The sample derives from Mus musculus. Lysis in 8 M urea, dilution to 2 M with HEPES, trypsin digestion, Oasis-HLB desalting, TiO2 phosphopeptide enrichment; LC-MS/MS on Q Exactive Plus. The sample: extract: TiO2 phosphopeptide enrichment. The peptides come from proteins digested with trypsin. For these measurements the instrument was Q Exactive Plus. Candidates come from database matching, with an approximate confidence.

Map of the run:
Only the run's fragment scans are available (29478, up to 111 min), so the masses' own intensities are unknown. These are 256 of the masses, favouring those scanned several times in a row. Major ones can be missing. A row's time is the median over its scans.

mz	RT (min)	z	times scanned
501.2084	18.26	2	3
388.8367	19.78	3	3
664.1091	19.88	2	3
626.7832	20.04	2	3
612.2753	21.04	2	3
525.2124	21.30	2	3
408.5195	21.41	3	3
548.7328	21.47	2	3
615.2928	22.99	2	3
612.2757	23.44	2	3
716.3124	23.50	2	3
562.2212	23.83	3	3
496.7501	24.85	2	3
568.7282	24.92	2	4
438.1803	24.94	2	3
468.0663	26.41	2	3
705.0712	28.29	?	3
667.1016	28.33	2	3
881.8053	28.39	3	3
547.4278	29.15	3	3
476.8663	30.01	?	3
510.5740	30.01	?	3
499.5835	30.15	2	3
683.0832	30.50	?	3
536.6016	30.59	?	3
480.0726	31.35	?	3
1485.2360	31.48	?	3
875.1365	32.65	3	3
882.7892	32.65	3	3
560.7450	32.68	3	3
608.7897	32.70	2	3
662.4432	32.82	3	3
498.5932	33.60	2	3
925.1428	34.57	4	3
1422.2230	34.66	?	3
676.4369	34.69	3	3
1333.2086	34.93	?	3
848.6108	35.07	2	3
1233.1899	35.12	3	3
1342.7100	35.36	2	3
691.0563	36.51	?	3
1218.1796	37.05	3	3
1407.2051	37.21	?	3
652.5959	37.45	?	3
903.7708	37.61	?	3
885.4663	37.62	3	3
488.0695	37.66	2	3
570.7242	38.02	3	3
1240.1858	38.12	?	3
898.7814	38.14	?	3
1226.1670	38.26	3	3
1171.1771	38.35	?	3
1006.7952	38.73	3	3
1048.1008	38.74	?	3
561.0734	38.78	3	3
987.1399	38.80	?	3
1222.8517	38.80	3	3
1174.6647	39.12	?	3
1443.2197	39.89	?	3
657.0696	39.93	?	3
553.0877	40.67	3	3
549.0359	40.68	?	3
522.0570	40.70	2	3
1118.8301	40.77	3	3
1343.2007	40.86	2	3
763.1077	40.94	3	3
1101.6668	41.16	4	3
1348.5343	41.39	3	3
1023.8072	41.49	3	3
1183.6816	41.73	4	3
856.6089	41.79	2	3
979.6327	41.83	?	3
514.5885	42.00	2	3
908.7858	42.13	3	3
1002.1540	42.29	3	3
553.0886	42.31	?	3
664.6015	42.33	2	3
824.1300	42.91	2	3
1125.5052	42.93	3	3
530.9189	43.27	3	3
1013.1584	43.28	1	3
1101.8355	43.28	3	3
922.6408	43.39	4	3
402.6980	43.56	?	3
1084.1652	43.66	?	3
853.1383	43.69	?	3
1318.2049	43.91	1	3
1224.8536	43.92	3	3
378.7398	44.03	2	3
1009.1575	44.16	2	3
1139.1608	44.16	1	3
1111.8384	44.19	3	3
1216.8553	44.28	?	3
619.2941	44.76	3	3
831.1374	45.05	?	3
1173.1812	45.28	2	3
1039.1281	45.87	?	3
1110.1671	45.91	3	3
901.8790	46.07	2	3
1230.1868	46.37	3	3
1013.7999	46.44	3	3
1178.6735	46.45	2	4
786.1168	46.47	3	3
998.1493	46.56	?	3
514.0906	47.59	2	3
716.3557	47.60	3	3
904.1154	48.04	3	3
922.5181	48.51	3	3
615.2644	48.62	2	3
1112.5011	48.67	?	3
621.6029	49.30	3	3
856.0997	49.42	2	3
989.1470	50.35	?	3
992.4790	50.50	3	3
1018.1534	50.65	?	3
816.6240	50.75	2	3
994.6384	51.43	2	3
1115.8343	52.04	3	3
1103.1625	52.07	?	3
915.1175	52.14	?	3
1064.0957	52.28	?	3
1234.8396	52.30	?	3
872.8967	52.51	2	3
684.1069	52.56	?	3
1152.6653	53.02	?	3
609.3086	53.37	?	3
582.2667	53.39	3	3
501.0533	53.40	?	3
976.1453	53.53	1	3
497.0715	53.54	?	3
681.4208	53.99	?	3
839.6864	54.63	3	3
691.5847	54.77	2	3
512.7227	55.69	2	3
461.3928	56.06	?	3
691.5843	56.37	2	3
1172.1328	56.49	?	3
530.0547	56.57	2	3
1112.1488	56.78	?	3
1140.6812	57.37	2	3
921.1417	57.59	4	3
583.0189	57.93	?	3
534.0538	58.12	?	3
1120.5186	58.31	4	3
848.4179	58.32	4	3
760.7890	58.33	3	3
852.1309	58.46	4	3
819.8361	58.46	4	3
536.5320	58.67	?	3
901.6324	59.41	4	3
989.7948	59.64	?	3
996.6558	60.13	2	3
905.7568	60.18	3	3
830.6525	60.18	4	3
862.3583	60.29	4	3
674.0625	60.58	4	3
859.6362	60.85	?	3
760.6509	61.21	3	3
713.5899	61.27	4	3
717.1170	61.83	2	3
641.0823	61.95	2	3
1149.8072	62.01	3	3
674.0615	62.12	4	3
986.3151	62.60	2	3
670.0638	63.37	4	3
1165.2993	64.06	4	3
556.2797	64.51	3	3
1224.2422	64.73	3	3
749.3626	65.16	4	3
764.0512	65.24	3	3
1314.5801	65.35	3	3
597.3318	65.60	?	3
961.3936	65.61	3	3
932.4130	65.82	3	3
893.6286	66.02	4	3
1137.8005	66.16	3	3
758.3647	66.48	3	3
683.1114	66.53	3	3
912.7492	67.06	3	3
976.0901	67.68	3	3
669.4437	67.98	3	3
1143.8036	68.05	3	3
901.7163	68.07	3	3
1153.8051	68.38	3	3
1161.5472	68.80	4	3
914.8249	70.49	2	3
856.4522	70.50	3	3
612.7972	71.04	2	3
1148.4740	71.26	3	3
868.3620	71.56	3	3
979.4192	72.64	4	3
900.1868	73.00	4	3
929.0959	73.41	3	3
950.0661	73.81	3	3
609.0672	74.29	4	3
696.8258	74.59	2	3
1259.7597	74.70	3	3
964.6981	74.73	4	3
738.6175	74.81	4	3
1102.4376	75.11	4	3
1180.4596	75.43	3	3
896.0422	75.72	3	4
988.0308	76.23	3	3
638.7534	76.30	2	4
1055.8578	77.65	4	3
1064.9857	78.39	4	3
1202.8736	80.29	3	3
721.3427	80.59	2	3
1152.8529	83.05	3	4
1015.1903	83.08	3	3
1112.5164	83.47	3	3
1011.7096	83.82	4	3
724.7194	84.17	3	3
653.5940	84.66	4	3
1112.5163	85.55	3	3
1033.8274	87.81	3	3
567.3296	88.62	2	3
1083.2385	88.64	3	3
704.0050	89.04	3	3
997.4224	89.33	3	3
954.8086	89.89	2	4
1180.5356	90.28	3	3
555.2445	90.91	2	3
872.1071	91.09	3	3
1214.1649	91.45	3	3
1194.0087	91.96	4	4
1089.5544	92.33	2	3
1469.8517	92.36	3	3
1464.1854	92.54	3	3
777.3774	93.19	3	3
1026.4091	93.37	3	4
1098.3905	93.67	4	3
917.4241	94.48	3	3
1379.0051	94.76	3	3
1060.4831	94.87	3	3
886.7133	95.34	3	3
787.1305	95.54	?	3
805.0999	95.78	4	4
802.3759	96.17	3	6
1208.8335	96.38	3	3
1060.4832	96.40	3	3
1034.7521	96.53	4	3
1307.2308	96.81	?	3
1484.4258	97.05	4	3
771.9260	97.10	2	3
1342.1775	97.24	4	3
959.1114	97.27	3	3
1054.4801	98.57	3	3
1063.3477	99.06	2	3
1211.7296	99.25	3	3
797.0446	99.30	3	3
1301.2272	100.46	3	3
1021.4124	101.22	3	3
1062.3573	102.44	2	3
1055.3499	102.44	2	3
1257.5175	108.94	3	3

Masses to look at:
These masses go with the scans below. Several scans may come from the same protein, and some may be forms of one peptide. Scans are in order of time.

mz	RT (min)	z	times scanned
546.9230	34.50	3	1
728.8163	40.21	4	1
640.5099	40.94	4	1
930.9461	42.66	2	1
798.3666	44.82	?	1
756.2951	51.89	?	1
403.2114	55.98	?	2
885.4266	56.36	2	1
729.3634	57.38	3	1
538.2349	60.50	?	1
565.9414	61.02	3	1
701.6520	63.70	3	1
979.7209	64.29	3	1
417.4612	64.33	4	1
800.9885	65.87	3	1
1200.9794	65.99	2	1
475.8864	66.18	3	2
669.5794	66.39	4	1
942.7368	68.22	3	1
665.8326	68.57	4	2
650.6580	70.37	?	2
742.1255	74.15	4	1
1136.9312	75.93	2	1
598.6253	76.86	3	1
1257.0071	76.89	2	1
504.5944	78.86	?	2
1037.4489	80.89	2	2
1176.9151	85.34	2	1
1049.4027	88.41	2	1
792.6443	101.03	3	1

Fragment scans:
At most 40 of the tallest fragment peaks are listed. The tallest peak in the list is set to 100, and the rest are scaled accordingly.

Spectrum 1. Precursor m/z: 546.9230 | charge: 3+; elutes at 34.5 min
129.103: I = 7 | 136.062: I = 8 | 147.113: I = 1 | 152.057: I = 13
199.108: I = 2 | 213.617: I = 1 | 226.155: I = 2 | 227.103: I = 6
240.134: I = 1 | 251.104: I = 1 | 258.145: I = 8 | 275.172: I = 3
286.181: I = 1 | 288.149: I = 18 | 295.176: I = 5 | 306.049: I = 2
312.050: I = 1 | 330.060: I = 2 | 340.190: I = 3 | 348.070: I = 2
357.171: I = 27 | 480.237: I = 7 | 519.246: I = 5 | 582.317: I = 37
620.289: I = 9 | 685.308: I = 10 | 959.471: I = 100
Assigned peaks: 147.113 -> y(1) +K, 275.172 -> y(2) +Q, 519.246 -> y(4) +ED, 620.289 -> y(5) +T, 959.471 -> y(8) +PEL, 480.237 -> y(8)++, 288.149 -> b(2) +RM, 129.103 -> y(1)-H2O, 258.145 -> y(2)-NH3, 357.171 -> b(3)-H3PO4, 582.317 -> b(5)-H3PO4, 340.190 -> b(6)-H3PO4++, 199.108 -> internal-PE-CO, 226.155 -> internal-PK, 227.103 -> internal-PE, 685.308 -> internal-PELTED
Top hit: RMS(+79.97)PKPELTEDQK [99%]
Protein: Centrin-2 (Cetn2, Q9R1K9)

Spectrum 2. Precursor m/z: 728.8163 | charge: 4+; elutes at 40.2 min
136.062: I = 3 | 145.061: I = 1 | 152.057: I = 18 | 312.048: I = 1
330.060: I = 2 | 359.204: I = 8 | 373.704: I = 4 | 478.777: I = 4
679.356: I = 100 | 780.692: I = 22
Assigned peaks: no assignments
Top hit: no peptide assigned

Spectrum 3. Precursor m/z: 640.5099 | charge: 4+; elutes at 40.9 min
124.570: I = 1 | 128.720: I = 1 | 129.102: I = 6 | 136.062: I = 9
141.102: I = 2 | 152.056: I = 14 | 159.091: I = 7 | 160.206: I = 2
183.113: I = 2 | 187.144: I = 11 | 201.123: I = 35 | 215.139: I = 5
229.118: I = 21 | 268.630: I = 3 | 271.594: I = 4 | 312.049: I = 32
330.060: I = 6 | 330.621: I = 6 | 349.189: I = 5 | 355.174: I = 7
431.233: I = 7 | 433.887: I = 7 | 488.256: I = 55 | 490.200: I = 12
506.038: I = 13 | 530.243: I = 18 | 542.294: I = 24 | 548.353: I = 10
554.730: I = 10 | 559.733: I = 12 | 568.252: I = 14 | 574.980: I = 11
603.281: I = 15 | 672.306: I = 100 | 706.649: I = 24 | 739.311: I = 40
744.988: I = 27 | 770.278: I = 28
Assigned peaks: 431.233 -> y(5), 488.256 -> y(6) +G, 603.281 -> y(7) +D, 770.278 -> y(8) +S(+79.97), 229.118 -> b(2) +VE, 672.306 -> y(8)-H3PO4, 201.123 -> a(2), 355.174 -> internal-PAW, 159.091 -> imm. W
Top hit: VEPAWHDQDETSS(+79.97)VKS(+79.97)DGAGGAR [25%]; VEPAWHDQDETS(+79.97)SVKS(+79.97)DGAGGAR [20%]; VEPAWHDQDET(+79.97)SSVKS(+79.97)DGAGGAR [10%]
Protein: La-related protein 1 (Larp1, Q6ZQ58), if the peptide is right

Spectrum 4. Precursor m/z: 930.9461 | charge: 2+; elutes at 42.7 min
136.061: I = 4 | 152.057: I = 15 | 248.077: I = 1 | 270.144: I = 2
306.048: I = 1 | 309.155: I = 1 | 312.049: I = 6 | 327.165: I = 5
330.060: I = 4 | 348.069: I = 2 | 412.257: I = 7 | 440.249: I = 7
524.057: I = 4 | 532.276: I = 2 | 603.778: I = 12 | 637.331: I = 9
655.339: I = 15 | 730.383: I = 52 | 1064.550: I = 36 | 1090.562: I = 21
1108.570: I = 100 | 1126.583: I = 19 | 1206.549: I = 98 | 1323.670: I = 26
Assigned peaks: 730.383 -> y(7), 1206.549 -> y(11), 603.778 -> y(11)++, 270.144 -> b(3) +PAT, 327.165 -> b(4) +G, 440.249 -> b(5) +I, 655.339 -> b(7) +SQ, 1108.570 -> y(11)-H3PO4, 1323.670 -> y(13)-H3PO4, 309.155 -> b(4)-H2O, 637.331 -> b(7)-H2O, 412.257 -> a(5)
Top hit: PATGISQPPTT(+79.97)PTGQATR [75%]; PATGISQPPT(+79.97)TPTGQATR [15%]
Protein: La-related protein 1 (Larp1, Q6ZQ58)

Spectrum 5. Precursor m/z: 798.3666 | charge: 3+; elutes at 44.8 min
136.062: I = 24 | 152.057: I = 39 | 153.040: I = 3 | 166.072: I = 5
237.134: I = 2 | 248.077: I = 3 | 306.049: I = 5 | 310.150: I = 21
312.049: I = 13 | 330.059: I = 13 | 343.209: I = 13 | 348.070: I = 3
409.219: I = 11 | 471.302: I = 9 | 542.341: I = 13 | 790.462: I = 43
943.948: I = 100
Assigned peaks: 343.209 -> y(3) +PAR, 471.302 -> y(4) +K, 542.341 -> y(5) +A, 790.462 -> y(7) +FT, 310.150 -> b(3) +ATH, 409.219 -> b(4) +V, 943.948 -> y(17)-H3PO4++, 237.134 -> internal-HV
Top hit: ATHVPENS(+79.97)DTEQDVFTAKPAR [60%]; ATHVPENSDT(+79.97)EQDVFTAKPAR [25%]
Protein: Zinc finger protein 106 (Znf106, O88466)

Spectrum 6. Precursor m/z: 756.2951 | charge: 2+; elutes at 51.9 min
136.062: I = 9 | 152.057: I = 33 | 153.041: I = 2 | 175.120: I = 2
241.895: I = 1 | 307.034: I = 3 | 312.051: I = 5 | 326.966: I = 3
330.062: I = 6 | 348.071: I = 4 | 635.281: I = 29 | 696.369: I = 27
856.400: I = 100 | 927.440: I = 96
Assigned peaks: 175.120 -> y(1) +R, 696.369 -> y(6), 856.400 -> y(7) +C(+57.02), 927.440 -> y(8) +A, 635.281 -> y(12)-H3PO4++
Top hit: GSS(+79.97)GSEAC(+57.02)SSSFLR [50%]; GSSGS(+79.97)EAC(+57.02)SSSFLR [30%]; GS(+79.97)SGSEAC(+57.02)SSSFLR [5%]
Protein: Zinc finger protein 106 (Znf106, O88466)

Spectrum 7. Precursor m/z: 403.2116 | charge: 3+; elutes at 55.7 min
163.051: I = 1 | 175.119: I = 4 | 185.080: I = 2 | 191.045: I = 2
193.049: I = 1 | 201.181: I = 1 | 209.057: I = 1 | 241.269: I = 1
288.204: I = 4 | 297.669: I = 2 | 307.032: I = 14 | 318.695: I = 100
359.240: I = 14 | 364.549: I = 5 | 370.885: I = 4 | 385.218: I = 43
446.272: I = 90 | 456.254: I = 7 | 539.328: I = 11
Assigned peaks: 175.119 -> y(1) +R, 288.204 -> y(2) +L, 359.240 -> y(3) +A, 446.272 -> y(4) +S, 385.218 -> b(3) +RID
Top hit: RIDIS(+79.97)PSALR [98%]
Protein: Bcl-2-associated transcription factor 1 (Bclaf1, Q8K019)

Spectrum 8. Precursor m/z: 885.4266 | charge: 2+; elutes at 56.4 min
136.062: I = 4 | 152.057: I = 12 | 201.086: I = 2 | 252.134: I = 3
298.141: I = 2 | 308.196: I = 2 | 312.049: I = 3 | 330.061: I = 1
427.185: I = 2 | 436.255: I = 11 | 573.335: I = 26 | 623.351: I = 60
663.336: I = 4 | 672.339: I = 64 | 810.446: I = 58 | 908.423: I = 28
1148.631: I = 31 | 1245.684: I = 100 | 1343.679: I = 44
Assigned peaks: 573.335 -> y(5), 908.423 -> y(8) +PAS(+79.97), 1343.679 -> y(12), 672.339 -> y(12)++, 298.141 -> b(3) +EPA, 427.185 -> b(4) +E, 810.446 -> y(8)-H3PO4, 1148.631 -> y(11)-H3PO4, 1245.684 -> y(12)-H3PO4, 623.351 -> y(12)-H3PO4++, 663.336 -> y(12)-H2O++, 201.086 -> internal-AE, 308.196 -> internal-PPL, 436.255 -> internal-PPLQ
Top hit: EPAEPPLQPAS(+79.97)PTLSR [90%]
Protein: Serine/threonine-protein kinase WNK4 (Wnk4, Q80UE6)

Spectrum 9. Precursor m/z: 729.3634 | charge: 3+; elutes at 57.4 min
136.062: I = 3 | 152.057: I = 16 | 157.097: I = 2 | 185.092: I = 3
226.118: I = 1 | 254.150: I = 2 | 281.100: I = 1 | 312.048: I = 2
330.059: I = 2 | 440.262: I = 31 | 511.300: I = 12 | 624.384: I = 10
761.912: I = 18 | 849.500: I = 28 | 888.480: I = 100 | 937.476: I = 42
Assigned peaks: 440.262 -> y(4), 511.300 -> y(5) +A, 624.384 -> y(6) +L, 849.500 -> y(8) +PQ, 937.476 -> y(18)++, 226.118 -> b(3) +GAP, 761.912 -> y(15)-H3PO4++, 888.480 -> y(18)-H3PO4++, 157.097 -> internal-GV, 185.092 -> internal-PS, 254.150 -> internal-PGV
Top hit: GAPSPGVLGPHAS(+79.97)EPQLAPPAR [90%]
Protein: Serine/threonine-protein kinase PAK 4 (Pak4, Q8BTW9)

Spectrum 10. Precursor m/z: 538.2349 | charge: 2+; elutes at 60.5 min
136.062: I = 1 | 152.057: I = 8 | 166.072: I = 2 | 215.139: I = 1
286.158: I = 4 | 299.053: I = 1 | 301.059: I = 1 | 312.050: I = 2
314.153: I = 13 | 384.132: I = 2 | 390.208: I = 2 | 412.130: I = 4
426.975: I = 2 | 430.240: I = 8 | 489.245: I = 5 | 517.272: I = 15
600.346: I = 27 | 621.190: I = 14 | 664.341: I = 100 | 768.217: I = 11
Assigned peaks: 430.240 -> y(4), 517.272 -> y(5) +S, 664.341 -> y(6) +F, 412.130 -> b(3) +S(+79.97)MI, 314.153 -> b(3)-H3PO4, 384.132 -> a(3), 489.245 -> parent-H3PO4++
Top hit: S(+79.97)MIFSPASR [90%]
Protein: Stromal interaction molecule 2 (Stim2, P83093)

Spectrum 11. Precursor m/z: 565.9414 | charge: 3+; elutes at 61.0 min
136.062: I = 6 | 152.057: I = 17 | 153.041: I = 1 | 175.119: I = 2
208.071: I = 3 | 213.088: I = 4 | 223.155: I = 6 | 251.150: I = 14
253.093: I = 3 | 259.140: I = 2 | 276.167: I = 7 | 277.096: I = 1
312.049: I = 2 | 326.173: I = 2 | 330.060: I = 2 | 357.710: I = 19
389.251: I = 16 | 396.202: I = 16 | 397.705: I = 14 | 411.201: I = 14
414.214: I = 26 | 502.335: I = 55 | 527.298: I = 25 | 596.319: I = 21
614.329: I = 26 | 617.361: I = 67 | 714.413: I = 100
Assigned peaks: 175.119 -> y(1) +R, 276.167 -> y(2) +T, 389.251 -> y(3) +I, 502.335 -> y(4) +L, 617.361 -> y(5) +D, 714.413 -> y(6) +P, 357.710 -> y(6)++, 251.150 -> b(2) +HL, 414.214 -> b(3) +Y, 527.298 -> b(4) +I, 614.329 -> b(5) +S, 259.140 -> y(2)-NH3, 396.202 -> b(3)-H2O, 596.319 -> b(5)-H2O, 223.155 -> a(2), 213.088 -> internal-PD, 326.173 -> internal-PDL
Top hit: HLYISSS(+79.97)NPDLITR [60%]; HLYISS(+79.97)SNPDLITR [35%]
Protein: Tyrosine-protein phosphatase non-receptor type 21 (Ptpn21, Q62136)

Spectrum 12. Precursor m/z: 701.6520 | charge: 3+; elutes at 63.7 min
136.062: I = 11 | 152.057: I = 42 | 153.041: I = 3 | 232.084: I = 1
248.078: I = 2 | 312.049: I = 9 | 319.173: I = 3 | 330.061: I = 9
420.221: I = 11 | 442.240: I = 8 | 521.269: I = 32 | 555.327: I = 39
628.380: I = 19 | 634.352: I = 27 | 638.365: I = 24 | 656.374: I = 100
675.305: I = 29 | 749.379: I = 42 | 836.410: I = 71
Assigned peaks: 319.173 -> y(3) +SGR, 420.221 -> y(4) +T, 521.269 -> y(5) +T, 634.352 -> y(6) +L, 749.379 -> y(7) +D, 836.410 -> y(8) +S, 442.240 -> b(4), 555.327 -> b(5) +L, 656.374 -> b(6) +T, 675.305 -> y(13)-H3PO4++, 638.365 -> b(6)-H2O, 628.380 -> a(6)
Top hit: RDGLLTPSMS(+79.97)ESDLTTSGR [55%]; RDGLLTPS(+79.97)MSESDLTTSGR [40%]
Protein: Tyrosine-protein phosphatase non-receptor type 21 (Ptpn21, Q62136)

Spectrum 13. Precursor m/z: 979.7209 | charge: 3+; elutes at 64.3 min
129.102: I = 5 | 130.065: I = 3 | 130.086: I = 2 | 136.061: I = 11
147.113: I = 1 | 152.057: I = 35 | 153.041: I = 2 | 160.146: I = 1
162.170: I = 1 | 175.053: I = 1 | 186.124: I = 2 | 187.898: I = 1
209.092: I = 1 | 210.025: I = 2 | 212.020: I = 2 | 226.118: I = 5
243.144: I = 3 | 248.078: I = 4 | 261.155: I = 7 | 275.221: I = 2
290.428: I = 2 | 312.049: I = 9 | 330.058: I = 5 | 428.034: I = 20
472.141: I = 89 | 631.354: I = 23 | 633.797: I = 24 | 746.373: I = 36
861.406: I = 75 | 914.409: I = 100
Assigned peaks: 147.113 -> y(1) +K, 261.155 -> y(2) +N, 631.354 -> y(5) +RDV, 746.373 -> y(6) +D, 861.406 -> y(7) +D, 633.797 -> y(10)++ +YEI, 243.144 -> b(2) +KN, 129.102 -> y(1)-H2O, 130.086 -> y(1)-NH3, 226.118 -> b(2)-NH3
Top hit: KNT(+79.97)FTAWS(+79.97)EEDSDYEIDDRDVNK [20%]; KNT(+79.97)FTAWSEEDS(+79.97)DYEIDDRDVNK [15%]; KNTFTAWS(+79.97)EEDS(+79.97)DYEIDDRDVNK [15%]; KNTFT(+79.97)AWS(+79.97)EEDSDYEIDDRDVNK [15%]
Protein: La-related protein 1 (Larp1, Q6ZQ58), if the peptide is right

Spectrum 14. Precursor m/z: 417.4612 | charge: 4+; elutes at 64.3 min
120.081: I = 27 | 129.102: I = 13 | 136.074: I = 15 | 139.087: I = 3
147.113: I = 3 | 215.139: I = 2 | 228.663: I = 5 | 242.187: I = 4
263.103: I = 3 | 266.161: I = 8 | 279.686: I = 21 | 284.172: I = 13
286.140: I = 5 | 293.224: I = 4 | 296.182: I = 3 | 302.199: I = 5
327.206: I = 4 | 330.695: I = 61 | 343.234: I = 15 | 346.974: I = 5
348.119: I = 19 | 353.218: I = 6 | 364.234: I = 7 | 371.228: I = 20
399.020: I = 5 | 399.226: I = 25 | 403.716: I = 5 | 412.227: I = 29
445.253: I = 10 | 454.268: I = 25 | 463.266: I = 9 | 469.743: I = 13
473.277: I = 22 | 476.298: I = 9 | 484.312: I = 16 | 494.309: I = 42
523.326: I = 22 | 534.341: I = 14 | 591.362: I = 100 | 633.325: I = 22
Assigned peaks: 147.113 -> y(1) +K, 284.172 -> y(2) +H, 494.309 -> y(4) +PL, 591.362 -> y(5) +P, 296.182 -> y(5)++, 242.187 -> b(2) +LK, 371.228 -> b(3) +E, 484.312 -> b(4) +L, 129.102 -> y(1)-H2O, 266.161 -> y(2)-H2O, 476.298 -> y(4)-H2O, 330.695 -> y(6)-H3PO4++, 412.227 -> y(7)-H3PO4++, 469.743 -> y(8)-H3PO4++, 353.218 -> b(3)-H2O, 343.234 -> a(3), 263.103 -> internal-FD, 445.253 -> internal-PPLH, 120.081 -> imm. F, 136.074 -> imm. Y
Top hit: LKELFDYS(+79.97)PPLHK [99%]
Protein: Bcl-2-associated transcription factor 1 (Bclaf1, Q8K019)

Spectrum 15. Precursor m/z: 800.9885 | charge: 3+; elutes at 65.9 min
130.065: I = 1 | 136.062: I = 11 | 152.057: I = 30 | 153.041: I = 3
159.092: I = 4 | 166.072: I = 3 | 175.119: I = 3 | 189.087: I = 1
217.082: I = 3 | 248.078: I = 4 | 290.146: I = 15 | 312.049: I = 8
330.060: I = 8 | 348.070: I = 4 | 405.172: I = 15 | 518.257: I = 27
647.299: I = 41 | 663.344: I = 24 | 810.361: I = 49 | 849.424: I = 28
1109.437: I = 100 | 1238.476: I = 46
Assigned peaks: 175.119 -> y(1) +R, 290.146 -> y(2) +D, 405.172 -> y(3) +D, 518.257 -> y(4) +I, 647.299 -> y(5) +E, 810.361 -> y(6) +Y, 663.344 -> b(6), 849.424 -> b(7) +W, 1109.437 -> y(9)-H3PO4, 1238.476 -> y(10)-H3PO4, 189.087 -> internal-SE-CO, 217.082 -> internal-SE, 159.092 -> imm. W
Top hit: KNTFTAWSEEDS(+79.97)DYEIDDR [95%]
Protein: La-related protein 1 (Larp1, Q6ZQ58)

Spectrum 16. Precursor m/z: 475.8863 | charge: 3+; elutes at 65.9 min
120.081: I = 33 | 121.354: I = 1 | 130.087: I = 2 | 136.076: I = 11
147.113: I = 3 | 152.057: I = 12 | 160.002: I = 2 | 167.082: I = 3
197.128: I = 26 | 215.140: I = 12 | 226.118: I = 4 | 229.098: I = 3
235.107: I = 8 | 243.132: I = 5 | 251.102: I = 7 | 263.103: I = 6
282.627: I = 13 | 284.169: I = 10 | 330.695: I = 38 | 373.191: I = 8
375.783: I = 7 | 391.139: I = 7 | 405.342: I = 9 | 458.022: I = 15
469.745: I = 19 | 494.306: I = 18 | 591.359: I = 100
Against scan 14, the neutral mass is about 241.18 Da lighter. The peaks in common include scan 14's y(1), y(2), y(4) and y(5). Moved by the same mass: scan 14's b(4) to 243.132 (b(2) here).
Assigned peaks: 147.113 -> y(1) +K, 284.169 -> y(2) +H, 494.306 -> y(4) +PL, 591.359 -> y(5) +P, 243.132 -> b(2) +EL, 130.087 -> y(1)-NH3, 330.695 -> y(6)-H3PO4++, 469.745 -> y(8)-H3PO4++, 215.140 -> a(2), 235.107 -> internal-FD-CO, 263.103 -> internal-FD, 120.081 -> imm. F, 136.076 -> imm. Y
Top hit: ELFDYS(+79.97)PPLHK [95%]
Protein: Bcl-2-associated transcription factor 1 (Bclaf1, Q8K019)

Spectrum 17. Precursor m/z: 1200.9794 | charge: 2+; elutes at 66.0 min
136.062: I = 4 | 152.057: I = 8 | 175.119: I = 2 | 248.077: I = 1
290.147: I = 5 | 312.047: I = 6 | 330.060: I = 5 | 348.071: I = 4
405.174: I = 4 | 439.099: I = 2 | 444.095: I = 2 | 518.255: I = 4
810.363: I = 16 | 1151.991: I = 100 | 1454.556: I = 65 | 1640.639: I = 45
Same neutral mass as scan 15, in a different charge state and at about the same time. Recurring here: that scan's y(1), y(2), y(3), y(4) and y(6).
Assigned peaks: 175.119 -> y(1) +R, 290.147 -> y(2) +D, 405.174 -> y(3) +D, 518.255 -> y(4) +I, 810.363 -> y(6) +YE, 1454.556 -> y(12)-H3PO4, 1640.639 -> y(13)-H3PO4, 1151.991 -> parent-H3PO4++
Top hit: KNTFTAWSEEDS(+79.97)DYEIDDR [65%]; KNTFTAWS(+79.97)EEDSDYEIDDR [20%]
Protein: La-related protein 1 (Larp1, Q6ZQ58)

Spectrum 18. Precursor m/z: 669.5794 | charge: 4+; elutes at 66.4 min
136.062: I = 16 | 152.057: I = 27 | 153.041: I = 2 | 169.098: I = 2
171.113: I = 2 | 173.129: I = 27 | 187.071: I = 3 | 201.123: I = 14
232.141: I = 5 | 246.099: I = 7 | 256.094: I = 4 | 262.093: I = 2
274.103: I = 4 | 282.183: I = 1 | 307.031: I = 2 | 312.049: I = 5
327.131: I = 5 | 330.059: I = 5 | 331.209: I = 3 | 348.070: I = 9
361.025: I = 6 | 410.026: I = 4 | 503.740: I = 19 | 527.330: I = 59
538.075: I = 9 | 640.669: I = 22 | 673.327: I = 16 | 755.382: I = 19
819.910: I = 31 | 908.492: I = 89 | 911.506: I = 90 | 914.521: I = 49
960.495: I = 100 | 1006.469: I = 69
Assigned peaks: 232.141 -> y(2) +GR, 331.209 -> y(3) +V, 527.330 -> y(5) +PV, 1006.469 -> y(9), 503.740 -> y(9)++, 673.327 -> y(18)+++, 201.123 -> b(2) +SL, 908.492 -> y(9)-H3PO4, 819.910 -> y(15)-H3PO4++, 960.495 -> y(18)-H3PO4++, 173.129 -> a(2), 169.098 -> internal-AP, 171.113 -> internal-LG, 187.071 -> internal-GE, 256.094 -> internal-GES-H2O, 274.103 -> internal-GES, 282.183 -> internal-PAL
Top hit: SLLGESAPALHLNKGT(+79.97)PSQS(+79.97)PVVGR [70%]; SLLGESAPALHLNKGT(+79.97)PS(+79.97)QSPVVGR [15%]
Protein: Arf-GAP domain and FG repeat-containing protein 1 (Agfg1, Q8K2K6)

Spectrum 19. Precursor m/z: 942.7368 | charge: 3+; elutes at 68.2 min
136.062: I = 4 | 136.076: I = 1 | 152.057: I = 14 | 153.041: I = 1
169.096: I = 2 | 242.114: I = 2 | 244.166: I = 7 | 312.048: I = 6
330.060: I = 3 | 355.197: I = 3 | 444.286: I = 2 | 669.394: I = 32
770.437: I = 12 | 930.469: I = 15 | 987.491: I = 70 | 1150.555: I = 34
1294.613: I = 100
Assigned peaks: 244.166 -> y(2) +PK, 444.286 -> y(4) +SL, 669.394 -> y(6) +PQ, 770.437 -> y(7) +T, 930.469 -> y(8) +C(+57.02), 987.491 -> y(9) +G, 1150.555 -> y(10) +Y, 1294.613 -> y(12) +GS, 242.114 -> b(3)-H2O, 355.197 -> b(4)-H2O, 169.096 -> internal-PA, 136.076 -> imm. Y
Top hit: TASISSS(+79.97)PSEGT(+79.97)PAVGSYGC(+57.02)TPQSLPK [20%]; TASISS(+79.97)S(+79.97)PSEGTPAVGSYGC(+57.02)TPQSLPK [5%]; TAS(+79.97)ISSS(+79.97)PSEGTPAVGSYGC(+57.02)TPQSLPK [5%]; TASISSS(+79.97)PS(+79.97)EGTPAVGSYGC(+57.02)TPQSLPK [5%]
Protein: La-related protein 1 (Larp1, Q6ZQ58), if the peptide is right

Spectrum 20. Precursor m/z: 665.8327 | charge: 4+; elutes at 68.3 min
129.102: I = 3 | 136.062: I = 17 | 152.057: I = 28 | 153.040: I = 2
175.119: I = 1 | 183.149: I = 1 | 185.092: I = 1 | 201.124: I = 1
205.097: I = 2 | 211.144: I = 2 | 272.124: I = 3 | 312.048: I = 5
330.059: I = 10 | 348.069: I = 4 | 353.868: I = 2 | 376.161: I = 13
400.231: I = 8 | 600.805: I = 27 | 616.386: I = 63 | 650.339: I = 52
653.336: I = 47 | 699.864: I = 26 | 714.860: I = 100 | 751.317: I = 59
Assigned peaks: 175.119 -> y(1) +R, 400.231 -> y(3) +PQ, 751.317 -> y(6) +PSS(+79.97), 376.161 -> y(6)++, 600.805 -> b(11)++, 650.339 -> b(12)++ +V, 714.860 -> b(13)++ +E, 653.336 -> y(6)-H3PO4, 183.149 -> internal-PL-CO, 185.092 -> internal-PS, 201.124 -> internal-SL, 211.144 -> internal-PL
Top hit: KADGPRPSLDYVELSPLAPSS(+79.97)PQR [75%]; KADGPRPSLDYVELSPLAPS(+79.97)SPQR [15%]
Protein: TRIO and F-actin-binding protein (Triobp, Q99KW3)

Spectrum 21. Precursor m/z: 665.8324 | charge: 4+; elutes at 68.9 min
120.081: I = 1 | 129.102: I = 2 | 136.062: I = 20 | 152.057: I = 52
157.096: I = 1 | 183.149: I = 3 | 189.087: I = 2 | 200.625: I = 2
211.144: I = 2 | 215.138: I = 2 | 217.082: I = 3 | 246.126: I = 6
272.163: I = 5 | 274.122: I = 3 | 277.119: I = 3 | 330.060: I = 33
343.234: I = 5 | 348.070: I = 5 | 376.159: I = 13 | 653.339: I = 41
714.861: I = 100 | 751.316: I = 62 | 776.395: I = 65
Assigned peaks: 751.316 -> y(6), 376.159 -> y(6)++, 714.861 -> b(13)++, 653.339 -> y(6)-H3PO4, 183.149 -> internal-PL-CO, 211.144 -> internal-PL
Top hit: KADGPRPSLDYVELSPLAPSS(+79.97)PQR [50%]; KADGPRPSLDYVELSPLAPS(+79.97)SPQR [10%]
Protein: TRIO and F-actin-binding protein (Triobp, Q99KW3), if the peptide is right

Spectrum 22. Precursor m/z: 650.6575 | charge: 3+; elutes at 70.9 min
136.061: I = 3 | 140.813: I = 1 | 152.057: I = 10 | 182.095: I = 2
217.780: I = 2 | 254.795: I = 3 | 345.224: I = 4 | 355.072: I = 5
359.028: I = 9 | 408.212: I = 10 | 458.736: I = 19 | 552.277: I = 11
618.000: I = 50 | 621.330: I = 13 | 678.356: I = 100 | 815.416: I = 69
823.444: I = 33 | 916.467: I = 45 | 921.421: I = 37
Assigned peaks: 345.224 -> y(3) +GLR, 621.330 -> y(5) +FE, 678.356 -> y(6) +G, 815.416 -> y(7) +H, 408.212 -> y(7)++, 916.467 -> y(8) +T, 458.736 -> y(8)++, 921.421 -> b(8), 823.444 -> b(8)-H3PO4, 618.000 -> parent-H3PO4+++
Top hit: RNS(+79.97)IEIAGLTHGFEGLR [90%]
Protein: Tyrosine-protein phosphatase non-receptor type 21 (Ptpn21, Q62136)

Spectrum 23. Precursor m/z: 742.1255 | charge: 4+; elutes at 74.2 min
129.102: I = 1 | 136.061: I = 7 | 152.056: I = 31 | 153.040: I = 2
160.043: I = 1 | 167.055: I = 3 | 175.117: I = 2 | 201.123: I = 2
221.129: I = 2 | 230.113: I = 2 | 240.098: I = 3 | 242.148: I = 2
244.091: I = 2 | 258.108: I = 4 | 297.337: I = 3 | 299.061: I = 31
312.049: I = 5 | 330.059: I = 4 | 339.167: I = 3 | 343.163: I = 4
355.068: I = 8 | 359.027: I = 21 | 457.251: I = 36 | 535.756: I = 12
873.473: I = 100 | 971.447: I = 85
Assigned peaks: 175.117 -> y(1) +R, 457.251 -> y(4) +PAN, 971.447 -> y(8), 535.756 -> y(9)++ +V, 258.108 -> b(2) +QE, 873.473 -> y(8)-H3PO4, 240.098 -> b(2)-H2O, 230.113 -> a(2), 201.123 -> internal-SL, 242.148 -> internal-LQ, 244.091 -> internal-QD, 343.163 -> internal-QDV
Top hit: QEQSKPASSLIGAEILQDVPIHS(+79.97)PANR [60%]
Protein: Protein NPAT (Npat, Q8BMA5), if the peptide is right

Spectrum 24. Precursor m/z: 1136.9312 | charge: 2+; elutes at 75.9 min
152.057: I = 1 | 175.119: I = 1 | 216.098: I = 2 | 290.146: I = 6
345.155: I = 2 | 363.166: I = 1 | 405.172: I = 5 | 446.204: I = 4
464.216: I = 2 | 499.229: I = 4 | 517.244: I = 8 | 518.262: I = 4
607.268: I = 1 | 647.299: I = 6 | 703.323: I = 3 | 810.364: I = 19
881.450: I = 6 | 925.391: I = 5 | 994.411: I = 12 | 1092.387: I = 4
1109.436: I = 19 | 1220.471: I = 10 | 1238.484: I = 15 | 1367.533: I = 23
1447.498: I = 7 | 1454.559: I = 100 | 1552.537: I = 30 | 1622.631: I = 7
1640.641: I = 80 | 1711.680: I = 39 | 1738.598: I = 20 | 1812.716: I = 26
Against scan 15, the neutral mass is about 128.10 Da lighter. The peaks in common include scan 15's y(1), y(2), y(3), y(4), y(5) and y(6).
Assigned peaks: 175.119 -> y(1) +R, 290.146 -> y(2) +D, 405.172 -> y(3) +D, 518.262 -> y(4) +I, 647.299 -> y(5) +E, 810.364 -> y(6) +Y, 925.391 -> y(7) +D, 1092.387 -> y(8) +S(+79.97), 1552.537 -> y(12), 1738.598 -> y(13) +W, 216.098 -> b(2) +NT, 363.166 -> b(3) +F, 464.216 -> b(4) +T, 994.411 -> y(8)-H3PO4, 1109.436 -> y(9)-H3PO4, 1238.484 -> y(10)-H3PO4, 1367.533 -> y(11)-H3PO4, 1447.498 -> y(11)-H2O, 1454.559 -> y(12)-H3PO4, 1640.641 -> y(13)-H3PO4, 1711.680 -> y(14)-H3PO4, 1812.716 -> y(15)-H3PO4, 345.155 -> b(3)-H2O, 446.204 -> b(4)-H2O, 517.244 -> b(5)-H2O, 703.323 -> b(6)-H2O
Top hit: NTFTAWSEEDS(+79.97)DYEIDDR [99%]
Protein: La-related protein 1 (Larp1, Q6ZQ58)

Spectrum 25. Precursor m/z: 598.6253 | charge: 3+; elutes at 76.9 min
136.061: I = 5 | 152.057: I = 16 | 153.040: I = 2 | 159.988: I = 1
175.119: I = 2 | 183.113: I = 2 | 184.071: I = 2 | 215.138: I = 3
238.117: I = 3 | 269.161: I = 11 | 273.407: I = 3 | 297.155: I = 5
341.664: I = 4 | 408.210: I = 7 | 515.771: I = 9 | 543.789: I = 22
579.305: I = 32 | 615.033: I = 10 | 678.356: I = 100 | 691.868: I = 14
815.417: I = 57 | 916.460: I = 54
Relative to scan 22, this peptide measures about 156.10 Da lighter. The peaks in common include that scan's y(6), y(7), y(7)++ and y(8).
Assigned peaks: 175.119 -> y(1) +R, 678.356 -> y(6), 815.417 -> y(7) +H, 408.210 -> y(7)++, 916.460 -> y(8) +T, 543.789 -> y(10)++ +GL, 579.305 -> y(11)++ +A, 184.071 -> b(2)-H3PO4, 297.155 -> b(3)-H3PO4, 215.138 -> internal-LT
Top hit: NS(+79.97)IEIAGLTHGFEGLR [99%]
Protein: Tyrosine-protein phosphatase non-receptor type 21 (Ptpn21, Q62136)

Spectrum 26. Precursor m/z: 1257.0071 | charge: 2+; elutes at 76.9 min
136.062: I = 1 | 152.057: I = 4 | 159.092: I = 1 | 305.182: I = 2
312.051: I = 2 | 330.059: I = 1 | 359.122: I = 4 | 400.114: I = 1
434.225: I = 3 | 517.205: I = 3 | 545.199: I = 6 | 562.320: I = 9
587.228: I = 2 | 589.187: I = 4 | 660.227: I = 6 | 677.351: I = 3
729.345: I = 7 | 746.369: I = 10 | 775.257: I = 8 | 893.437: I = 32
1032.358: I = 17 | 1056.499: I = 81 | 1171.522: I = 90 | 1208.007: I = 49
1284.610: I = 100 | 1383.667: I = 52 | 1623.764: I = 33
Assigned peaks: 305.182 -> y(3) +SAK, 434.225 -> y(4) +E, 562.320 -> y(5) +K, 677.351 -> y(6) +D, 359.122 -> b(4), 545.199 -> b(5) +W, 660.227 -> b(6) +D, 775.257 -> b(7) +D, 1032.358 -> b(9) +QE, 746.369 -> y(7)-H3PO4, 893.437 -> y(8)-H3PO4, 1056.499 -> y(9)-H3PO4, 1171.522 -> y(10)-H3PO4, 1284.610 -> y(11)-H3PO4, 1383.667 -> y(12)-H3PO4, 517.205 -> a(5), 1208.007 -> parent-H3PO4++, 159.092 -> imm. W
Top hit: ADGDWDDQEVLDYFS(+79.97)DKESAK [99%]
Protein: Bcl-2-associated transcription factor 1 (Bclaf1, Q8K019)

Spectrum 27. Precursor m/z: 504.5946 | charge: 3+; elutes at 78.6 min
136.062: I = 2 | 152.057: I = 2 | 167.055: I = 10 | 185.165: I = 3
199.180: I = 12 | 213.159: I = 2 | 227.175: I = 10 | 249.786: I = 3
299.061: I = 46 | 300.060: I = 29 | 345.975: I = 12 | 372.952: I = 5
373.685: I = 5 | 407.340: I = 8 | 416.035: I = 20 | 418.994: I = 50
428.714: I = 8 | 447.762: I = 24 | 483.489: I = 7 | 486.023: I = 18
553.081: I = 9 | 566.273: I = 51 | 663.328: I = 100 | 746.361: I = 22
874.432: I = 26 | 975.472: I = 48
Assigned peaks: 566.273 -> y(4), 663.328 -> y(5) +P, 227.175 -> b(2) +IL, 746.361 -> y(6)-H3PO4, 373.685 -> y(6)-H3PO4++, 874.432 -> y(7)-H3PO4, 975.472 -> y(8)-H3PO4, 199.180 -> a(2), 185.165 -> internal-IV-CO, 213.159 -> internal-IV
Top hit: ILIVTQT(+79.97)PPYMR [99%]
Protein: La-related protein 1 (Larp1, Q6ZQ58)

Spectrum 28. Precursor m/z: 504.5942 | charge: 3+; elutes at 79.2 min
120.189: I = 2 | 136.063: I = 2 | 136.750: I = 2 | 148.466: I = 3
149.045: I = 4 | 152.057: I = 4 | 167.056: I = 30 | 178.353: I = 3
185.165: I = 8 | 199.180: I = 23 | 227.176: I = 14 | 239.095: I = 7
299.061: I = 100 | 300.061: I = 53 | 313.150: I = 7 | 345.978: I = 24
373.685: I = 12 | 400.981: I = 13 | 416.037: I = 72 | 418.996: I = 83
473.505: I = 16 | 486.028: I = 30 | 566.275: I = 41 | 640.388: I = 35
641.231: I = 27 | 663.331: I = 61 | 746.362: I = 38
The same precursor as scan 27. Shared peaks include scan 27's b(2), y(4) and y(5).
Assigned peaks: 566.275 -> y(4), 663.331 -> y(5) +P, 227.176 -> b(2) +IL, 746.362 -> y(6)-H3PO4, 373.685 -> y(6)-H3PO4++, 199.180 -> a(2)
Top hit: ILIVTQT(+79.97)PPYMR [90%]
Protein: La-related protein 1 (Larp1, Q6ZQ58)

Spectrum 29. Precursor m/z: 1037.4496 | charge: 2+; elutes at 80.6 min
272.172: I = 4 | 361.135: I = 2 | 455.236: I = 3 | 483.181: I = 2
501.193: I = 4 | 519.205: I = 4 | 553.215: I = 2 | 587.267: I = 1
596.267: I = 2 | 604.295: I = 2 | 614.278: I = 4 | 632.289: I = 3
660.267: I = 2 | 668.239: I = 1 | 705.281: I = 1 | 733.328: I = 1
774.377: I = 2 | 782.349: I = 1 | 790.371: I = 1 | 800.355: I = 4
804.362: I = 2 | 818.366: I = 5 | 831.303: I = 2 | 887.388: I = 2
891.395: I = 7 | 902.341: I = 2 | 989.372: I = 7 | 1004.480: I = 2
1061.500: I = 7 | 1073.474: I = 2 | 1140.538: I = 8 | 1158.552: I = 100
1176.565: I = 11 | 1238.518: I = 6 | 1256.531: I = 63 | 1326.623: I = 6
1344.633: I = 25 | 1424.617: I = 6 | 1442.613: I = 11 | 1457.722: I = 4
Assigned peaks: 272.172 -> y(2) +PR, 553.215 -> y(4) +NS(+79.97), 668.239 -> y(5) +D, 831.303 -> y(6) +Y, 902.341 -> y(7) +A, 989.372 -> y(8) +S, 1256.531 -> y(11) +PGL, 1442.613 -> y(12) +W, 519.205 -> b(6), 632.289 -> b(7) +I, 818.366 -> b(8) +W, 455.236 -> y(4)-H3PO4, 733.328 -> y(6)-H3PO4, 804.362 -> y(7)-H3PO4, 891.395 -> y(8)-H3PO4, 1004.480 -> y(9)-H3PO4, 1061.500 -> y(10)-H3PO4, 1158.552 -> y(11)-H3PO4, 1238.518 -> y(11)-H2O, 1344.633 -> y(12)-H3PO4, 1457.722 -> y(13)-H3PO4, 501.193 -> b(6)-H2O, 614.278 -> b(7)-H2O, 800.355 -> b(8)-H2O, 604.295 -> a(7), 790.371 -> a(8), 361.135 -> internal-TSGD
Top hit: SATSGDIWPGLSAYDNS(+79.97)PR [99%]
Protein: Bcl-2-associated transcription factor 1 (Bclaf1, Q8K019)

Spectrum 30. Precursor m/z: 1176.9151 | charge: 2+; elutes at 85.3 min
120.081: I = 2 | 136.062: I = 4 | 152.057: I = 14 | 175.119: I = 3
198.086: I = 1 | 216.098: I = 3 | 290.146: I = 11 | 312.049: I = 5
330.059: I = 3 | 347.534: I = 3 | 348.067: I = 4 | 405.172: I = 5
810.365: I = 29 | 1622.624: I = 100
Assigned peaks: 175.119 -> y(1) +R, 290.146 -> y(2) +D, 405.172 -> y(3) +D, 810.365 -> y(6) +YEI, 216.098 -> b(2) +NT, 198.086 -> b(2)-H2O, 120.081 -> imm. F
Top hit: NTFTAWS(+79.97)EEDS(+79.97)DYEIDDR [30%]; NTFT(+79.97)AWSEEDS(+79.97)DYEIDDR [25%]; NTFT(+79.97)AWS(+79.97)EEDSDYEIDDR [25%]
Protein: La-related protein 1 (Larp1, Q6ZQ58), if the peptide is right

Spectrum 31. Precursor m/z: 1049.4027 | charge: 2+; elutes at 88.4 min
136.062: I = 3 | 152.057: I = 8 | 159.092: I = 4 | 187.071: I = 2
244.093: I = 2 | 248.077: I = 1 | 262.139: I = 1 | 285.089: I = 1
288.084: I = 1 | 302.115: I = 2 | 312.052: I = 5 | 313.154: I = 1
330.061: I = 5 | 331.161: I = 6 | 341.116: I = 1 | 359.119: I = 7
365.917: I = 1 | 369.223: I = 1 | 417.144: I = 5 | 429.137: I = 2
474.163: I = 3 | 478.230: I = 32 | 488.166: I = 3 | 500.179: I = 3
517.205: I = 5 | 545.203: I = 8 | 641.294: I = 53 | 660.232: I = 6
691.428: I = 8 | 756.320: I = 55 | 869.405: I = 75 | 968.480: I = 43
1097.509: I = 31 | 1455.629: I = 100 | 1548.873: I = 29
Compared with scan 26, this peptide measures about 415.21 Da lighter. Recurring here: that scan's b(4), b(5) and b(6). Shifted by that mass: scan 26's y(6) to 262.139 (y(2) here).
Assigned peaks: 262.139 -> y(2) +DK, 429.137 -> y(3) +S(+79.97), 187.071 -> b(2) +AD, 244.093 -> b(3) +G, 359.119 -> b(4) +D, 545.203 -> b(5) +W, 660.232 -> b(6) +D, 331.161 -> y(3)-H3PO4, 478.230 -> y(4)-H3PO4, 641.294 -> y(5)-H3PO4, 756.320 -> y(6)-H3PO4, 869.405 -> y(7)-H3PO4, 968.480 -> y(8)-H3PO4, 1097.509 -> y(9)-H3PO4, 1455.629 -> y(12)-H3PO4, 517.205 -> a(5), 288.084 -> internal-DGD, 302.115 -> internal-DW, 417.144 -> internal-DWD, 474.163 -> internal-DGDW, 488.166 -> internal-DDQE, 159.092 -> imm. W
Top hit: ADGDWDDQEVLDYFS(+79.97)DK [99%]
Protein: Bcl-2-associated transcription factor 1 (Bclaf1, Q8K019)

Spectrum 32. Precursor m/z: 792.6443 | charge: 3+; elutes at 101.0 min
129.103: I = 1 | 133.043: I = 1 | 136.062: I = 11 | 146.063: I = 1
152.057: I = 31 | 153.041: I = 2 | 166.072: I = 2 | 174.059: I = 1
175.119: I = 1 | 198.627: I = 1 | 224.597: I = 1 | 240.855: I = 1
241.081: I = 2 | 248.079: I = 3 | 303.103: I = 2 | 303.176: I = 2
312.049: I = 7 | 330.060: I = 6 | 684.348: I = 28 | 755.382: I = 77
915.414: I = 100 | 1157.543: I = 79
Assigned peaks: 175.119 -> y(1) +R, 303.176 -> y(2) +Q, 684.348 -> y(5) +SFF, 755.382 -> y(6) +A, 915.414 -> y(7) +C(+57.02), 1157.543 -> y(9) +EL, 174.059 -> b(1) +(+42.01)-M, 303.103 -> b(2) +E, 146.063 -> a(1), 133.043 -> imm. C(cam)
Top hit: (+42.01)-MEES(+79.97)DDDFKELC(+57.02)ASFFQR [90%]
Protein: SLX4 structure-specific endonuclease subunit homolog (S. cerevisiae) (Slx4, E9Q0M1)

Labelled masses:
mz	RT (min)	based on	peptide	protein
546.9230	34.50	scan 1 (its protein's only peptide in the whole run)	RMS(+79.97)PKPELTEDQK	Cetn2 (rests on one peptide)
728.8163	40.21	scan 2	unknown	-
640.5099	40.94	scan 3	VEPAWHDQDETSS(+79.97)VKS(+79.97)DGAGGAR (only a guess)	Larp1, if the peptide is right
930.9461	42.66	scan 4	PATGISQPPTT(+79.97)PTGQATR (site uncertain)	Larp1
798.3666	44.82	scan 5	ATHVPENS(+79.97)DTEQDVFTAKPAR (site uncertain)	Znf106
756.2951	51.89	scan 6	GSS(+79.97)GSEAC(+57.02)SSSFLR (site uncertain)	Znf106
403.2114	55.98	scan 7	RIDIS(+79.97)PSALR	Bclaf1
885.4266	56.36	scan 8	EPAEPPLQPAS(+79.97)PTLSR	Wnk4
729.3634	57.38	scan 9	GAPSPGVLGPHAS(+79.97)EPQLAPPAR	Pak4
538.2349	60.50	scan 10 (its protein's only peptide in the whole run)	S(+79.97)MIFSPASR	Stim2 (rests on one peptide)
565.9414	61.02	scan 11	HLYISSS(+79.97)NPDLITR (site uncertain)	Ptpn21
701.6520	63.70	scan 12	RDGLLTPSMS(+79.97)ESDLTTSGR (site uncertain)	Ptpn21
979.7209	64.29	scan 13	KNT(+79.97)FTAWS(+79.97)EEDSDYEIDDRDVNK (only a guess)	Larp1, if the peptide is right
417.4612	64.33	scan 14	LKELFDYS(+79.97)PPLHK	Bclaf1
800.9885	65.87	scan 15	KNTFTAWSEEDS(+79.97)DYEIDDR	Larp1
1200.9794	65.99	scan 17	KNTFTAWSEEDS(+79.97)DYEIDDR (site uncertain)	Larp1
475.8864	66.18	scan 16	ELFDYS(+79.97)PPLHK	Bclaf1
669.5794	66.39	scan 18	SLLGESAPALHLNKGT(+79.97)PSQS(+79.97)PVVGR (site uncertain)	Agfg1
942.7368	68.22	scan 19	TASISSS(+79.97)PSEGT(+79.97)PAVGSYGC(+57.02)TPQSLPK (only a guess)	Larp1, if the peptide is right
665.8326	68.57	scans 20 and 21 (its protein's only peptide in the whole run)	KADGPRPSLDYVELSPLAPSS(+79.97)PQR (site uncertain)	Triobp (rests on one peptide)
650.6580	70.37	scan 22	RNS(+79.97)IEIAGLTHGFEGLR	Ptpn21
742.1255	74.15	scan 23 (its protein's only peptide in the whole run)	QEQSKPASSLIGAEILQDVPIHS(+79.97)PANR (uncertain)	Npat, if the peptide is right (rests on one peptide)
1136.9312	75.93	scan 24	NTFTAWSEEDS(+79.97)DYEIDDR	Larp1
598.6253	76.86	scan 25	NS(+79.97)IEIAGLTHGFEGLR	Ptpn21
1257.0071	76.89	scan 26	ADGDWDDQEVLDYFS(+79.97)DKESAK	Bclaf1
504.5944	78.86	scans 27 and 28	ILIVTQT(+79.97)PPYMR	Larp1
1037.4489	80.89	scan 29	SATSGDIWPGLSAYDNS(+79.97)PR	Bclaf1
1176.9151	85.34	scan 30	NTFTAWS(+79.97)EEDS(+79.97)DYEIDDR (only a guess)	Larp1, if the peptide is right
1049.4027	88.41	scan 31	ADGDWDDQEVLDYFS(+79.97)DK	Bclaf1
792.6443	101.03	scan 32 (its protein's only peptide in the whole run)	(+42.01)-MEES(+79.97)DDDFKELC(+57.02)ASFFQR	Slx4 (rests on one peptide)

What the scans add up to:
- Scans 4, 15, 17, 24, 27 and 28: 4 peptides of La-related protein 1 (Larp1, Q6ZQ58). These scans cover residues 597-615, 620-631 and 1038-1055 of its 1072 residues. Scans 3, 13, 19 and 30 may belong here too.
- Scans 5 and 6: 2 peptides of Zinc finger protein 106 (Znf106, O88466). These scans cover residues 1311-1324 and 1374-1394 of its 1888 residues.
- Scans 7, 14, 16, 26, 29 and 31: 6 peptides of Bcl-2-associated transcription factor 1 (Bclaf1, Q8K019). These scans cover residues 205-223, 369-389, 503-515 and 652-661 of its 919 residues.
- Scans 11, 12, 22 and 25: 4 peptides of Tyrosine-protein phosphatase non-receptor type 21 (Ptpn21, Q62136). These scans cover residues 584-597, 635-651 and 790-808 of its 1176 residues.